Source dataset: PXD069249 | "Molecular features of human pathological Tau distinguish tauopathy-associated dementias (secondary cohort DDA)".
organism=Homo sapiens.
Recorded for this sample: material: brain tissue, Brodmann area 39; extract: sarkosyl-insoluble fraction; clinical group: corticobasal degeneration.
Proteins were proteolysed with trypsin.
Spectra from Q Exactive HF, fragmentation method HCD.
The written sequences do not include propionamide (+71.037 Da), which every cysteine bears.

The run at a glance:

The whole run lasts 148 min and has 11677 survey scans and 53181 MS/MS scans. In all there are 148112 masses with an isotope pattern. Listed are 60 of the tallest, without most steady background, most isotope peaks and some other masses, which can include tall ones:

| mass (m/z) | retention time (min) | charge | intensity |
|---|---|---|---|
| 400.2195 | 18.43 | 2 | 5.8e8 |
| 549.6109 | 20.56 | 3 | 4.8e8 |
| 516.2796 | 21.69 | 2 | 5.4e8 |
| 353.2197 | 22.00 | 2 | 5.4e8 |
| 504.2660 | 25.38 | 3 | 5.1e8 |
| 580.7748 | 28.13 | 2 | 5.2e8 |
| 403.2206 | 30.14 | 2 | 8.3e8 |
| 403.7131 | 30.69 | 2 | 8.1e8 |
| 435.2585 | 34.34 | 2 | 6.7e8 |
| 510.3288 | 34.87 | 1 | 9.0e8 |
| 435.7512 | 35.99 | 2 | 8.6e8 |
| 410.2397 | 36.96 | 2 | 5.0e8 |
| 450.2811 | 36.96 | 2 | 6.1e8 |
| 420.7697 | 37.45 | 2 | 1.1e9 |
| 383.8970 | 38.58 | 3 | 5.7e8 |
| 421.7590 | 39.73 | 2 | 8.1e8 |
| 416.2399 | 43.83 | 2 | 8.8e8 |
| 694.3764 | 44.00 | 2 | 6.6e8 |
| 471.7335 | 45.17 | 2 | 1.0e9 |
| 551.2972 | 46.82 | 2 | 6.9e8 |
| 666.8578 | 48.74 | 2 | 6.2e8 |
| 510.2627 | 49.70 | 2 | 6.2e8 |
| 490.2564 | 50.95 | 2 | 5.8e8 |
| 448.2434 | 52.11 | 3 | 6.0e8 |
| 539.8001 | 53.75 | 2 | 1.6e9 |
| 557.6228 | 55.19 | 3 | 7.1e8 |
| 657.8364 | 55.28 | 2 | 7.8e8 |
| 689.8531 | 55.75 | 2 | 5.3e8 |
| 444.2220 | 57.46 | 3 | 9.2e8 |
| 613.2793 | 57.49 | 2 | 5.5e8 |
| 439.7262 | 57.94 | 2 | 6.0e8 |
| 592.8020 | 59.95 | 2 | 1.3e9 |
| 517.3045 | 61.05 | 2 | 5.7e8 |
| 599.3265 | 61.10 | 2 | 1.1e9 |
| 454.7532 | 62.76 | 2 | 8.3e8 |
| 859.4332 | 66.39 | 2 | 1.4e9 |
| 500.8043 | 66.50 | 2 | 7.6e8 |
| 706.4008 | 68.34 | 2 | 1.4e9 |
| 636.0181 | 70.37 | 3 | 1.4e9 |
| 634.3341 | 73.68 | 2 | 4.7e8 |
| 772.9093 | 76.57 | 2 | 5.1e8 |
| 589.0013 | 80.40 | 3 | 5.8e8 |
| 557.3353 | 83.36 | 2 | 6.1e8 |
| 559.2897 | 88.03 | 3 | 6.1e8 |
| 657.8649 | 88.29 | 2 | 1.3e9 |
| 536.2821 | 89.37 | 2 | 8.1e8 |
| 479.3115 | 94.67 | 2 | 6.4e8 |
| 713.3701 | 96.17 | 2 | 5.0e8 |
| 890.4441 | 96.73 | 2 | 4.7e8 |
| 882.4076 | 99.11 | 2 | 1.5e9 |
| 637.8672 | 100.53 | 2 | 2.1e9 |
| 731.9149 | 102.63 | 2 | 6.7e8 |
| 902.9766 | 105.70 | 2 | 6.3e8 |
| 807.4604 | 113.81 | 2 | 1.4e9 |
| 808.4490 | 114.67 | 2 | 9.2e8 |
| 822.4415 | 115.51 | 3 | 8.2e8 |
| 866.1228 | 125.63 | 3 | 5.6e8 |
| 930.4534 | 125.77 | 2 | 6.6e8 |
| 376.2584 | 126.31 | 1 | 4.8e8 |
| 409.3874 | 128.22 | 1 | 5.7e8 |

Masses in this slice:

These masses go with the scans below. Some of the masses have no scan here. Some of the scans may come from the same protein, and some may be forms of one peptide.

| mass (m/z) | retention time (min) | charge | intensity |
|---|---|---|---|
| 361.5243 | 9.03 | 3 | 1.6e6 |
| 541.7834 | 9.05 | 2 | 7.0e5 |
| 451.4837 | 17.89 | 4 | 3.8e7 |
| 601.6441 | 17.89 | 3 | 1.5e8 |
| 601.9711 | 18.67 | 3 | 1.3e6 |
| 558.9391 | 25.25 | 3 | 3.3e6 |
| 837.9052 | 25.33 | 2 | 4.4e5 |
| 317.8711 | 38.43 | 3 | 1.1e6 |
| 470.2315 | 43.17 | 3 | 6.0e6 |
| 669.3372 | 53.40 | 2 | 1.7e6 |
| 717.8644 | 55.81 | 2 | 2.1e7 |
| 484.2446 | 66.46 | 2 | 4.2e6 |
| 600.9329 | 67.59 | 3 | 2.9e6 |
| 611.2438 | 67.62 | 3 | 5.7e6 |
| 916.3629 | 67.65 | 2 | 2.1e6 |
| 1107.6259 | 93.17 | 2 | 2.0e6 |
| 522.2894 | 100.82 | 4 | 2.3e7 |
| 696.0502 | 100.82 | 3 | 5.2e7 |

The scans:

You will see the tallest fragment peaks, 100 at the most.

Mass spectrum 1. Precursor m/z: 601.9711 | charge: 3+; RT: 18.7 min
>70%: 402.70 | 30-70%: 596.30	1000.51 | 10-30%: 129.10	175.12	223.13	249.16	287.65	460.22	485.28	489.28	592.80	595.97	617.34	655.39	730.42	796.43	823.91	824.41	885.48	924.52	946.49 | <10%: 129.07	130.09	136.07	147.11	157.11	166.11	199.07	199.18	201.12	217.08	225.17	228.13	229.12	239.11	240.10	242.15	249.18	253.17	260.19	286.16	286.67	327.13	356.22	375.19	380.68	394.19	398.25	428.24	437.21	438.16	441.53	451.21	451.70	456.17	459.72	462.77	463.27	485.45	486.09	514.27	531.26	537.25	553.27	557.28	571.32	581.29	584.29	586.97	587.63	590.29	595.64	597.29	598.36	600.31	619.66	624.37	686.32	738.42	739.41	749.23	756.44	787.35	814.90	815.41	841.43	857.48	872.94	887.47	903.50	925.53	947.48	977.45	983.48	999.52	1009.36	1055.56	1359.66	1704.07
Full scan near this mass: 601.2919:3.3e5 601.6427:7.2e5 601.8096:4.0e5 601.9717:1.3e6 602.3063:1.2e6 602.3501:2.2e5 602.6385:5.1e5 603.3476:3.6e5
Leading candidate: RLQSIGTEN(+0.98)TEENRR (confidence 98%)
From: Fructose-bisphosphate aldolase A (ALDOA, P04075)
Identified fragments: 157.11 y1-H2O+, 166.11 y2++, 175.12 y1+, 199.07 N(+0.98)T-H2O internal, 201.12 SI internal, 217.08 N(+0.98)T internal, 223.13 y3++, 242.15 LQ internal, 253.17 b2-NH3+, 287.65 y4++, 394.19 y6-NH3++, 398.25 b3+, 402.70 y6++, 428.24 y3-NH3+, 451.21 y7-H2O++, 451.70 y7-NH3++, 460.22 y7++, 485.28 b4+, 557.28 y4-NH3+, 595.97 precursor-H2O+++, 596.30 precursor-NH3+++, 598.36 b5+, 655.39 b6+, 686.32 y5-NH3+, 738.42 b7-H2O+, 739.41 b7-NH3+, 756.44 b7+, 824.41 y14++, 857.48 a8+, 885.48 b8+, 983.48 b9-NH3+, 1000.51 b9+

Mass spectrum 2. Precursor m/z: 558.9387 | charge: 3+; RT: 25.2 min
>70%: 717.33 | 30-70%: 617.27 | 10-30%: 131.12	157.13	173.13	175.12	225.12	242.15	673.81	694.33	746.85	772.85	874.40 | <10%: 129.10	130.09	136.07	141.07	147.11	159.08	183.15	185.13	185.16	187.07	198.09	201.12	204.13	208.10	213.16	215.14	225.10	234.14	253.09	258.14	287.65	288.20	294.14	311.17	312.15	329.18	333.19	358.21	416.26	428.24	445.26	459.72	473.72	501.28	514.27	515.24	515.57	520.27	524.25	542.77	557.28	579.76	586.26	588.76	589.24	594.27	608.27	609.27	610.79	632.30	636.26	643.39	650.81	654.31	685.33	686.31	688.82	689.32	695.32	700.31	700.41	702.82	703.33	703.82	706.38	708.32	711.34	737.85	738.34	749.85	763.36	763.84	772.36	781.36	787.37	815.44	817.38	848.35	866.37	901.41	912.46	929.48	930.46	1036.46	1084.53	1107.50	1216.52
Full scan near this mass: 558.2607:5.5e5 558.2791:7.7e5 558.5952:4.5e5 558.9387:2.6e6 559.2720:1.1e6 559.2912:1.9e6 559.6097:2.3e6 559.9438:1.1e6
Leading candidate: LQSIGT(+27.99)ENTEENRR (confidence 90%)
From: Fructose-bisphosphate aldolase A (ALDOA, P04075)
Identified fragments: 159.08 GT(+27.99)-CO internal, 173.13 SI-CO internal, 175.12 y1+, 187.07 GT(+27.99) internal, 201.12 SI internal, 225.12 b2-NH3+, 242.15 b2+, 258.14 SIG internal, 287.65 y4++, 311.17 b3-H2O+, 312.15 b3-NH3+, 329.18 b3+, 445.26 y3+, 459.72 y7++, 524.25 y8++, 557.28 y4-NH3+, 579.76 y9-H2O++, 588.76 y9++, 608.27 y10-H2O++, 617.27 y10++, 673.81 y11++, 685.33 y5-H2O+, 686.31 y5-NH3+, 708.32 y12-H2O++, 717.33 y12++, 772.36 y13-H2O++, 772.85 y13-NH3++, 781.36 y13++, 787.37 y6-NH3+, 901.41 y7-NH3+, 1216.52 y10-NH3+

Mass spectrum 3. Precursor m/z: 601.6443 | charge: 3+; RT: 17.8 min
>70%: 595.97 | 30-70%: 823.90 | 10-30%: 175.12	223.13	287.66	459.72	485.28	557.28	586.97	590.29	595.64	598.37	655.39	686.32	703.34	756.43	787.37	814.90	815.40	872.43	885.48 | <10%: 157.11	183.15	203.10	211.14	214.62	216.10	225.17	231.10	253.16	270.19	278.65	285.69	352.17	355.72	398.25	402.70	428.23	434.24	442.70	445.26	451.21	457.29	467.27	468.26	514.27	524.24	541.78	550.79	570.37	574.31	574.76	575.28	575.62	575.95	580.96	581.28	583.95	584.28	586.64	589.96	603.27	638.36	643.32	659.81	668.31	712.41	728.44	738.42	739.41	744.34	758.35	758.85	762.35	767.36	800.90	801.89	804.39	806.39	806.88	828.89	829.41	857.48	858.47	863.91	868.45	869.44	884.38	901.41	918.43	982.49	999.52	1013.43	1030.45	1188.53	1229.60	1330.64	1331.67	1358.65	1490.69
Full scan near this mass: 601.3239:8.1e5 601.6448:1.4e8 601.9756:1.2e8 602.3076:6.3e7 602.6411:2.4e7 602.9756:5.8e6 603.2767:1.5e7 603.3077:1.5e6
Relative to scan 1, the neutral mass is about 0.98 Da lighter. Shared peaks include scan 1's b5+, b6+, b7+, b8+, y1+, y3++, y4++ and y6++. Shifted by that mass, divided by the ion's charge: scan 1's b9+ to 999.52, y7++ to 459.72, y14++ to 823.90.
Leading candidate: RLQSIGTENTEENRR (confidence 99%)
From: Fructose-bisphosphate aldolase A (ALDOA, P04075)
Identified fragments: 157.11 y1-H2O+, 175.12 y1+, 203.10 TE-CO internal, 214.62 y3-NH3++, 216.10 QS internal, 223.13 y3++, 231.10 TE internal, 253.16 b2-NH3+, 270.19 b2+, 278.65 y4-H2O++, 287.66 y4++, 352.17 y5++, 398.25 b3+, 402.70 y6++, 428.23 y3-NH3+, 434.24 b8-H2O++, 445.26 y3+, 451.21 y7-NH3++, 457.29 a4+, 459.72 y7++, 467.27 b4-H2O+, 468.26 b4-NH3+, 485.28 b4+, 524.24 y8++, 541.78 b10-H2O++, 550.79 b10++, 557.28 y4-NH3+, 570.37 a5+, 574.31 y4+, 574.76 y9++, 595.64 precursor-H2O+++, 595.97 precursor-NH3+++, 598.37 b5+, 603.27 y10++, 638.36 b6-NH3+, 655.39 b6+, 659.81 y11++, 686.32 y5-NH3+, 703.34 y5+, 728.44 a7+, 738.42 b7-H2O+, 739.41 b7-NH3+, 756.43 b7+, 758.35 y13-H2O++, 758.85 y13-NH3++, 767.36 y13++, 787.37 y6-NH3+, 804.39 y6+, 806.39 b14-NH3++, 814.90 b14++, 815.40 y14-NH3++, 823.90 y14++, 857.48 a8+, 868.45 b8-NH3+, 885.48 b8+, 901.41 y7-NH3+, 918.43 y7+, 982.49 b9-NH3+, 999.52 b9+, 1030.45 y8-NH3+, 1188.53 y10-NH3+, 1229.60 b11+, 1358.65 b12+

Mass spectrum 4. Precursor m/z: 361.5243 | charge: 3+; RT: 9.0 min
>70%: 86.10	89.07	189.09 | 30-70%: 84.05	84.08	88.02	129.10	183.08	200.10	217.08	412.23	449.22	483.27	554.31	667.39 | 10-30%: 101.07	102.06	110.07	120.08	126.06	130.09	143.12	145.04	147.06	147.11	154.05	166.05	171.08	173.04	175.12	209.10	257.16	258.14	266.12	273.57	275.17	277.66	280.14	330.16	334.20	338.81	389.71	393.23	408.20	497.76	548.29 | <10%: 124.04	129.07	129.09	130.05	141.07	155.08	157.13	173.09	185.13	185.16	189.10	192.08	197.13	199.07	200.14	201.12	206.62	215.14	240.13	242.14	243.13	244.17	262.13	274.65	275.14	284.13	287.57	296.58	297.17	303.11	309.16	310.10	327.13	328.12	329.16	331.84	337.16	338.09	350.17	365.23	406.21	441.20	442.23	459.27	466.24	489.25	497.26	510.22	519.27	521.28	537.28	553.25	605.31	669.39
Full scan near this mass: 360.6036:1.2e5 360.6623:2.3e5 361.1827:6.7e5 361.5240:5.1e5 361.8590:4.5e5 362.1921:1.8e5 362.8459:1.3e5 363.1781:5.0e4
Leading candidate: AQSELAAHQK (confidence 99%)
From: Proteasome subunit alpha type-1 (PSMA1, P25786)
Identified fragments: 84.05 immonium E-H2O, 84.08 immonium K-NH3, 86.10 immonium L/I, 101.07 immonium Q, 102.06 immonium E, 110.07 immonium H, 129.10 y1-H2O+, 130.09 y1-NH3+, 147.11 y1+, 183.08 b2-NH3+, 200.10 b2+, 206.62 y3++, 242.14 y4++, 257.16 y2-H2O+, 258.14 y2-NH3+, 275.17 y2+, 277.66 y5++, 280.14 AAH internal, 330.16 SEL internal, 334.20 y6++, 337.16 AHQ internal, 389.71 y7-H2O++, 393.23 LAAH internal, 408.20 AAHQ internal, 412.23 y3+, 442.23 y8++, 466.24 y4-NH3+, 483.27 y4+, 497.26 y9-H2O++, 497.76 y9-NH3++, 537.28 y5-NH3+, 554.31 y5+, 667.39 y6+

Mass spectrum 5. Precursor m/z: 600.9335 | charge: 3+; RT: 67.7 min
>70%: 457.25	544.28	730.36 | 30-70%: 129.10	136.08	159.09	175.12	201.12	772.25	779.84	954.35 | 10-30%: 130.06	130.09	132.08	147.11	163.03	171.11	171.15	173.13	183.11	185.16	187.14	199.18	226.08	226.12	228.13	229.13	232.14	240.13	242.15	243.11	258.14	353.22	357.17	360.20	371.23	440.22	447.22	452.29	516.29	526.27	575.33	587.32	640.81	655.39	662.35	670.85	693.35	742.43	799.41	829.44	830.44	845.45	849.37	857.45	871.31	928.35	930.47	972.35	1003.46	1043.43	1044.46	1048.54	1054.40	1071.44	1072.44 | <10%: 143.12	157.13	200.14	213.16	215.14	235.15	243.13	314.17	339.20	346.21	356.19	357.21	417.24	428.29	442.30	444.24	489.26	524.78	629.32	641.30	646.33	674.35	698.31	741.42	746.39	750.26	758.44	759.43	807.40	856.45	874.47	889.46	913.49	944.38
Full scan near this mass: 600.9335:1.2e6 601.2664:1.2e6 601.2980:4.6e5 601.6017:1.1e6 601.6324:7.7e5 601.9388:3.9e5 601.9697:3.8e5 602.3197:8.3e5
Leading candidate: NQYDNDVTVWSPQGR + a sodium ion in place of a proton (+21.982 Da) (site open) (confidence 90%)
From: Proteasome subunit alpha type-1 (PSMA1, P25786)
Identified fragments: 136.08 immonium Y, 159.09 immonium W, 173.13 VT-CO internal, 175.12 y1+, 183.11 VT-H2O internal, 201.12 VT internal, 226.08 b2-NH3+, 226.12 PQ internal, 229.13 y4++, 232.14 y2+, 243.11 b2+, 357.17 y6-NH3++, 360.20 y3+, 440.22 y4-NH3+, 457.25 y4+, 526.27 y5-H2O+, 544.28 y5+, 640.81 y11++, 698.31 y12++, 730.36 y6+, 772.25 b6+, 779.84 y13++, 871.31 b7+, 930.47 y8+, 954.35 b8-H2O+, 972.35 b8+, 1043.43 a9+, 1054.40 b9-NH3+, 1071.44 b9+, 1072.44 b9+ M+1

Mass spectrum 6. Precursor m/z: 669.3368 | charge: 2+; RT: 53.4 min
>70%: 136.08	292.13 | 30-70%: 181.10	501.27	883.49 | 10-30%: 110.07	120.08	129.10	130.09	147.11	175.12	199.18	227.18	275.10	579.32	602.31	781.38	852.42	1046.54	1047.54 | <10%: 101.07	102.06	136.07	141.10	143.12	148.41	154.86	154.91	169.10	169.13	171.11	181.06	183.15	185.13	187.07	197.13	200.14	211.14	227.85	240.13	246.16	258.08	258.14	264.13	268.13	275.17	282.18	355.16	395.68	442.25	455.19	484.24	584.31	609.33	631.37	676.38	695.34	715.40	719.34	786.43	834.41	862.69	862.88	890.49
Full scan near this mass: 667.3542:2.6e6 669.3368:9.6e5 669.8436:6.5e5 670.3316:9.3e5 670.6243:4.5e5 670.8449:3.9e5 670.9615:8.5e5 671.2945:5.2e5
Leading candidate: YQYPALTPEQK (confidence 99%)
From: Fructose-bisphosphate aldolase A (ALDOA, P04075)
Identified fragments: 101.07 immonium Q, 102.06 immonium E, 129.10 y1-H2O+, 130.09 y1-NH3+, 136.08 immonium Y, 141.10 PA-CO internal, 147.11 y1+, 169.10 PA internal, 185.13 AL internal, 258.14 y2-NH3+, 264.13 a2+, 275.10 b2-NH3+, 275.17 y2+, 282.18 PAL internal, 292.13 b2+, 355.16 PEQ internal, 442.25 y8++, 455.19 b3+, 484.24 y4-NH3+, 501.27 y4+, 602.31 y5+, 715.40 y6+, 719.34 b6-NH3+, 786.43 y7+, 883.49 y8+

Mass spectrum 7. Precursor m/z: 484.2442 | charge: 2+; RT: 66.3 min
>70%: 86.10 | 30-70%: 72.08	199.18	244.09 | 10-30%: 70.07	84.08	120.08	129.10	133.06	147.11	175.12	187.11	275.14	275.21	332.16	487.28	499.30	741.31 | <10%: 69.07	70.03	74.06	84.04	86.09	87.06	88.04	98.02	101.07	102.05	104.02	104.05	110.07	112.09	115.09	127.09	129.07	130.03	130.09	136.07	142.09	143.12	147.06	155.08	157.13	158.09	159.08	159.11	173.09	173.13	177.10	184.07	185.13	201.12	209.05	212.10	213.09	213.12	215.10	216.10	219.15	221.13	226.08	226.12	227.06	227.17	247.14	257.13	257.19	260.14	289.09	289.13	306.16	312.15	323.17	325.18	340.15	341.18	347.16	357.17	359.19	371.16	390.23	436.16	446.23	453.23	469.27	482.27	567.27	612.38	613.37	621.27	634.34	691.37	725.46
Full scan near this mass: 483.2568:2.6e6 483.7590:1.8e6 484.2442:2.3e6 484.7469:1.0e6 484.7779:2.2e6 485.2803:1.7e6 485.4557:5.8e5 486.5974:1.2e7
Leading candidate: LLCNFMR (confidence 99%)
From: Proteasome subunit alpha type-1 (PSMA1, P25786)
Identified fragments: 86.10 immonium L/I, 87.06 immonium N, 104.05 immonium M, 112.09 immonium R-NH3, 120.08 immonium F, 158.09 y1-NH3+, 175.12 y1+, 199.18 a2+, 227.17 b2+, 289.13 y2-NH3+, 306.16 y2+, 371.16 y5++, 436.16 CNF internal, 453.23 y3+, 567.27 y4+, 741.31 y5+
Looks chimeric with: DQLLPNLR (2+, m/z 484.78): 244.09 b2+, 357.17 b3+, 499.30 y4+, 612.38 y5+, 725.46 y6+

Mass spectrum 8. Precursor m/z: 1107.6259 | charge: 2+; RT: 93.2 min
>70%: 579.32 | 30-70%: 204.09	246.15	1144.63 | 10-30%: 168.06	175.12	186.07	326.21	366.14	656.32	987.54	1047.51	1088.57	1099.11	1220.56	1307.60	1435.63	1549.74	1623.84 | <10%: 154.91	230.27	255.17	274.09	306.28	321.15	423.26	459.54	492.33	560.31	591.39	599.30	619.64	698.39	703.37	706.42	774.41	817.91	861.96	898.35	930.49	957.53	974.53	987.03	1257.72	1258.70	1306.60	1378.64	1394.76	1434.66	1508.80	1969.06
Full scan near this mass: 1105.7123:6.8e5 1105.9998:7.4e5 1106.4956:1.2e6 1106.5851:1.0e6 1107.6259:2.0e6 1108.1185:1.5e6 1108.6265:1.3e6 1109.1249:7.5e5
Leading candidate: KILHVDNHIGISIAGLTADAR (confidence 99%)
From: Proteasome subunit alpha type-1 (PSMA1, P25786)
Identified fragments: 175.12 y1+, 246.15 y2+, 492.33 b4+, 591.39 b5+, 703.37 y7+, 706.42 b6+, 774.41 y8+, 861.96 y17++, 930.49 y18++, 957.53 b8+, 974.53 y10+, 987.03 y19++, 987.54 y19++ M+1, 1099.11 precursor-NH3++, 1144.63 y12+, 1257.72 y13+, 1394.76 y14+, 1508.80 y15+, 1623.84 y16+, 1969.06 b19+

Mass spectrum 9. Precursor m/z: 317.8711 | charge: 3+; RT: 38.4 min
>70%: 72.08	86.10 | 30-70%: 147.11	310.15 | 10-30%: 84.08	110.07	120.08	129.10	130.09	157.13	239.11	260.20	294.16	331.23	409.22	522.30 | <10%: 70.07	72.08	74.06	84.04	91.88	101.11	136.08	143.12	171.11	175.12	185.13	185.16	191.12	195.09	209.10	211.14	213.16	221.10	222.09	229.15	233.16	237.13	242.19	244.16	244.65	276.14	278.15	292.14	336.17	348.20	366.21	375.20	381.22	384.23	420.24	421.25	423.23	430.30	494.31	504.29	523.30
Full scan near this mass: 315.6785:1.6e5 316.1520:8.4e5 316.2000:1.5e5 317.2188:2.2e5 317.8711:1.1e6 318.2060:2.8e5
Leading candidate: THAVLVALK (confidence 99%)
From: Proteasome subunit alpha type-1 (PSMA1, P25786)
Identified fragments: 72.08 immonium V, 74.06 y1++, 84.08 immonium K-NH3, 86.10 immonium L/I, 101.11 immonium K, 110.07 immonium H, 129.10 y1-H2O+, 130.09 y1-NH3+, 143.12 AV-CO internal, 147.11 y1+, 157.13 AL-CO internal, 171.11 AV internal, 185.13 AL internal, 185.16 VL-CO internal, 209.10 HA internal, 213.16 VL internal, 221.10 b2-H2O+, 239.11 b2+, 242.19 y2-H2O+, 260.20 y2+, 292.14 b3-H2O+, 310.15 b3+, 331.23 y3+, 381.22 a4+, 409.22 b4+, 430.30 y4+, 494.31 a5+, 504.29 b5-H2O+, 522.30 b5+

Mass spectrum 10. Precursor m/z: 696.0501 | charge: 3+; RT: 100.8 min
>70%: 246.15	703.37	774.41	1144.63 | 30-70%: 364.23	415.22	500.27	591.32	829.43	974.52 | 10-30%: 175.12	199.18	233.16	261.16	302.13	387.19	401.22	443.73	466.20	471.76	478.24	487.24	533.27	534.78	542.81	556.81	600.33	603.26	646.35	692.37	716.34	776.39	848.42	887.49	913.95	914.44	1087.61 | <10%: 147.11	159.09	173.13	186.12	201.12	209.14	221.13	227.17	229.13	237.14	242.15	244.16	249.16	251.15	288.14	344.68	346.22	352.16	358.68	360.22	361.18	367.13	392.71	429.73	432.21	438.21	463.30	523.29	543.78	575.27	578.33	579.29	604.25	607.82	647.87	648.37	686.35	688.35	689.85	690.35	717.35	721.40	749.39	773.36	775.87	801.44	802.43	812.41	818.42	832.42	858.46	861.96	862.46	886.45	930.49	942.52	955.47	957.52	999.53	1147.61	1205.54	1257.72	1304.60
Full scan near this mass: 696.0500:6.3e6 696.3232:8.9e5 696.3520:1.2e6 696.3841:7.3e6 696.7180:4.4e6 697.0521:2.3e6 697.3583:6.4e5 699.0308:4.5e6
Against scan 8, this peptide measures about 128.11 Da lighter. Recurring here: that scan's y1+, y2+, y7+, y8+, y10+, y12+, y13+ and y17++. Moved by the same mass: scan 8's b6+ to 578.33 (b5+ here), b8+ to 829.43 (b7+ here).
Leading candidate: ILHVDNHIGISIAGLTADAR (confidence 99%)
From: Proteasome subunit alpha type-1 (PSMA1, P25786)
Identified fragments: 173.13 IS-CO internal, 175.12 y1+, 199.18 a2+, 201.12 IS internal, 209.14 HV-CO internal, 227.17 b2+, 229.13 y2-NH3+, 237.14 HV internal, 242.15 IAG internal, 246.15 y2+, 251.15 LH internal, 346.22 b3-H2O+, 352.16 HVD internal, 361.18 y3+, 364.23 b3+, 367.13 DNH internal, 415.22 b7++, 432.21 y4+, 463.30 b4+, 466.20 HVDN internal, 471.76 b8++, 500.27 b9++, 533.27 y5+, 556.81 b10++, 578.33 b5+, 591.32 b11-H2O++, 600.33 b11++, 646.35 y6+, 647.87 b12-H2O++, 686.35 y7-NH3+, 692.37 b6+, 703.37 y7+, 774.41 y8+, 801.44 a7+, 829.43 b7+, 861.96 y17++, 862.46 y17++ M+1, 887.49 y9+, 974.52 y10+, 999.53 b9+, 1087.61 y11+, 1144.63 y12+, 1257.72 y13+

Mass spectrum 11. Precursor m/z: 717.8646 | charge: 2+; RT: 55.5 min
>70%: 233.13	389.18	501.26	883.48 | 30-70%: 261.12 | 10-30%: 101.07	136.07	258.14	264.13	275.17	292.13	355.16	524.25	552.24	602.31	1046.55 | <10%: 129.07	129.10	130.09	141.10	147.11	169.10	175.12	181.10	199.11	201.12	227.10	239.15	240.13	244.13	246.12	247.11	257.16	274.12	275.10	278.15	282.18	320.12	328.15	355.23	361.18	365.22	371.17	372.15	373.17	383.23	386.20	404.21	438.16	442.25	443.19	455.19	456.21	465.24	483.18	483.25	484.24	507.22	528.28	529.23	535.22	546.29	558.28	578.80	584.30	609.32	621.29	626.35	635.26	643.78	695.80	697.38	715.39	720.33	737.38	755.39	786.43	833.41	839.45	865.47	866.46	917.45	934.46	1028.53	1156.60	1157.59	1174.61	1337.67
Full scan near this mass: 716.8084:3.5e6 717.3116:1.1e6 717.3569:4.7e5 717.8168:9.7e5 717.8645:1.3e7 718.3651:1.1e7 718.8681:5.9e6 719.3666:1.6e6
Relative to scan 6, this peptide measures about 97.06 Da heavier. Shared peaks include scan 6's y1+, y2+, y4+, y5+, y6+, y7+, y8+ and y8++. Moved by the same mass: scan 6's b2+ to 389.18 (b3+ here), b3+ to 552.24 (b4+ here).
Leading candidate: PYQYPALTPEQK (confidence 99%)
From: Fructose-bisphosphate aldolase A (ALDOA, P04075)
Identified fragments: 101.07 immonium Q, 129.10 y1-H2O+, 130.09 y1-NH3+, 136.07 immonium Y, 141.10 PA-CO internal, 147.11 y1+, 169.10 PA internal, 181.10 TP-H2O internal, 199.11 TP internal, 227.10 PE internal, 233.13 a2+, 257.16 y2-H2O+, 258.14 y2-NH3+, 261.12 b2+, 264.13 YQ-CO internal, 275.17 y2+, 282.18 PAL internal, 292.13 YQ internal, 328.15 TPE internal, 355.16 PEQ internal, 361.18 a3+, 371.17 b3-H2O+, 372.15 b3-NH3+, 383.23 PALT internal, 386.20 y3-H2O+, 389.18 b3+, 404.21 y3+, 442.25 y8++, 455.19 YQY internal, 456.21 TPEQ internal, 483.25 y4-H2O+, 484.24 y4-NH3+, 501.26 y4+, 524.25 a4+, 535.22 b4-NH3+, 552.24 b4+, 578.80 y10-H2O++, 584.30 y5-H2O+, 602.31 y5+, 609.32 PALTPE internal, 697.38 y6-H2O+, 715.39 y6+, 720.33 b6+, 786.43 y7+, 833.41 b7+, 865.47 y8-H2O+, 866.46 y8-NH3+, 883.48 y8+, 934.46 b8+, 1028.53 y9-H2O+, 1046.55 y9+, 1156.60 y10-H2O+, 1157.59 y10-NH3+, 1174.61 y10+, 1337.67 y11+

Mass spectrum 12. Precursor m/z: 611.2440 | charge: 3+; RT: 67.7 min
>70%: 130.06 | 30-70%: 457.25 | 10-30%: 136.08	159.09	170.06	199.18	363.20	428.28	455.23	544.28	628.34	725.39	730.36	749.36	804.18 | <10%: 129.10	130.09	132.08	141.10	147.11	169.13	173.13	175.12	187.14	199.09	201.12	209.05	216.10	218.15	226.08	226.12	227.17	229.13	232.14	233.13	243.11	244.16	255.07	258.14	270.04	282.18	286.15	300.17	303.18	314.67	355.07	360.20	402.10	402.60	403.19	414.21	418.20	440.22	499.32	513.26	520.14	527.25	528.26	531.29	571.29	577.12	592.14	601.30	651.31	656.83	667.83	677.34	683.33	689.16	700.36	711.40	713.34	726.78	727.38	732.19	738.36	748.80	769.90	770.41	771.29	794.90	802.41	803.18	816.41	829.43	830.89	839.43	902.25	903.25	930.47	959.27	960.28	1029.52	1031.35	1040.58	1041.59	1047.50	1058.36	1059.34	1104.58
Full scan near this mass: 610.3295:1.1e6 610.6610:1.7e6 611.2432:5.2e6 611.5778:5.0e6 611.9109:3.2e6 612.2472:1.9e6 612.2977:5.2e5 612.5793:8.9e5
Against scan 5, the neutral mass is about 30.93 Da heavier. Shared peaks include scan 5's y1+, y2+, y3+, y4+, y4++, y5+, y6+ and y8+. Moved by the same mass: that scan's b6+ to 803.18, b7+ to 902.25.
Leading candidate: NQYDNDVTVWSPQGR + an iron(III) ion in place of three protons (+52.911 Da) (site open) (confidence 90%)
From: Proteasome subunit alpha type-1 (PSMA1, P25786)
Identified fragments: 136.08 immonium Y, 159.09 immonium W, 175.12 y1+, 226.08 b2-NH3+, 229.13 y4++, 232.14 y2+, 243.11 b2+, 360.20 y3+, 440.22 y4-NH3+, 457.25 y4+, 527.25 y5-NH3+, 544.28 y5+, 713.34 y6-NH3+, 730.36 y6+, 803.18 b6+, 829.43 y7+, 902.25 b7+, 930.47 y8+

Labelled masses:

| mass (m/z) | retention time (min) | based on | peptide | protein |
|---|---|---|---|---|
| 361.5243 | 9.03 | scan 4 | AQSELAAHQK | PSMA1 |
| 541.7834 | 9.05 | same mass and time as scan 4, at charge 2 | AQSELAAHQK | PSMA1 |
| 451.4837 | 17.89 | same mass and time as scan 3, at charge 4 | RLQSIGTENTEENRR | ALDOA |
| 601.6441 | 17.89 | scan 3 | RLQSIGTENTEENRR | ALDOA |
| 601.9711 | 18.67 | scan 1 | RLQSIGTEN(+0.98)TEENRR | ALDOA |
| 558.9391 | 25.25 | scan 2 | LQSIGT(+27.99)ENTEENRR | ALDOA |
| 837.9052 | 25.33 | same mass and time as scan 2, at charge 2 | LQSIGT(+27.99)ENTEENRR | ALDOA |
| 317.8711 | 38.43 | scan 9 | THAVLVALK | PSMA1 |
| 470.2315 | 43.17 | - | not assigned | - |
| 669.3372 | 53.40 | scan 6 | YQYPALTPEQK | ALDOA |
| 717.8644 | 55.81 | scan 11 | PYQYPALTPEQK | ALDOA |
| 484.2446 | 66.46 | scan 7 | LLCNFMR | PSMA1 |
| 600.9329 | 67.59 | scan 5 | NQYDNDVTVWSPQGR + a sodium ion in place of a proton (+21.982 Da) (site open) | PSMA1 |
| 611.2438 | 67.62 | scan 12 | NQYDNDVTVWSPQGR and an iron(III) ion in place of three protons (+52.911 Da), position not fixed by the fragments | PSMA1 |
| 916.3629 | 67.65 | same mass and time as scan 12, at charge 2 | NQYDNDVTVWSPQGR + an iron(III) ion in place of three protons (+52.911 Da) (site open) | PSMA1 |
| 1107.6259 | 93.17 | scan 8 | KILHVDNHIGISIAGLTADAR | PSMA1 |
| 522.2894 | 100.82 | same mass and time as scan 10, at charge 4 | ILHVDNHIGISIAGLTADAR | PSMA1 |
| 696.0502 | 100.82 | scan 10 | ILHVDNHIGISIAGLTADAR | PSMA1 |

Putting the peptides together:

- Scans 1, 2, 3, 6 and 11: 4 peptides of Fructose-bisphosphate aldolase A (ALDOA, P04075). These scans cover residues 2-13 and 43-57 of its 364 residues.
- Scans 4, 5, 7, 8, 9, 10 and 12: 6 peptides of Proteasome subunit alpha type-1 (PSMA1, P25786). These scans cover residues 4-18, 42-50 and 52-89 of its 263 residues.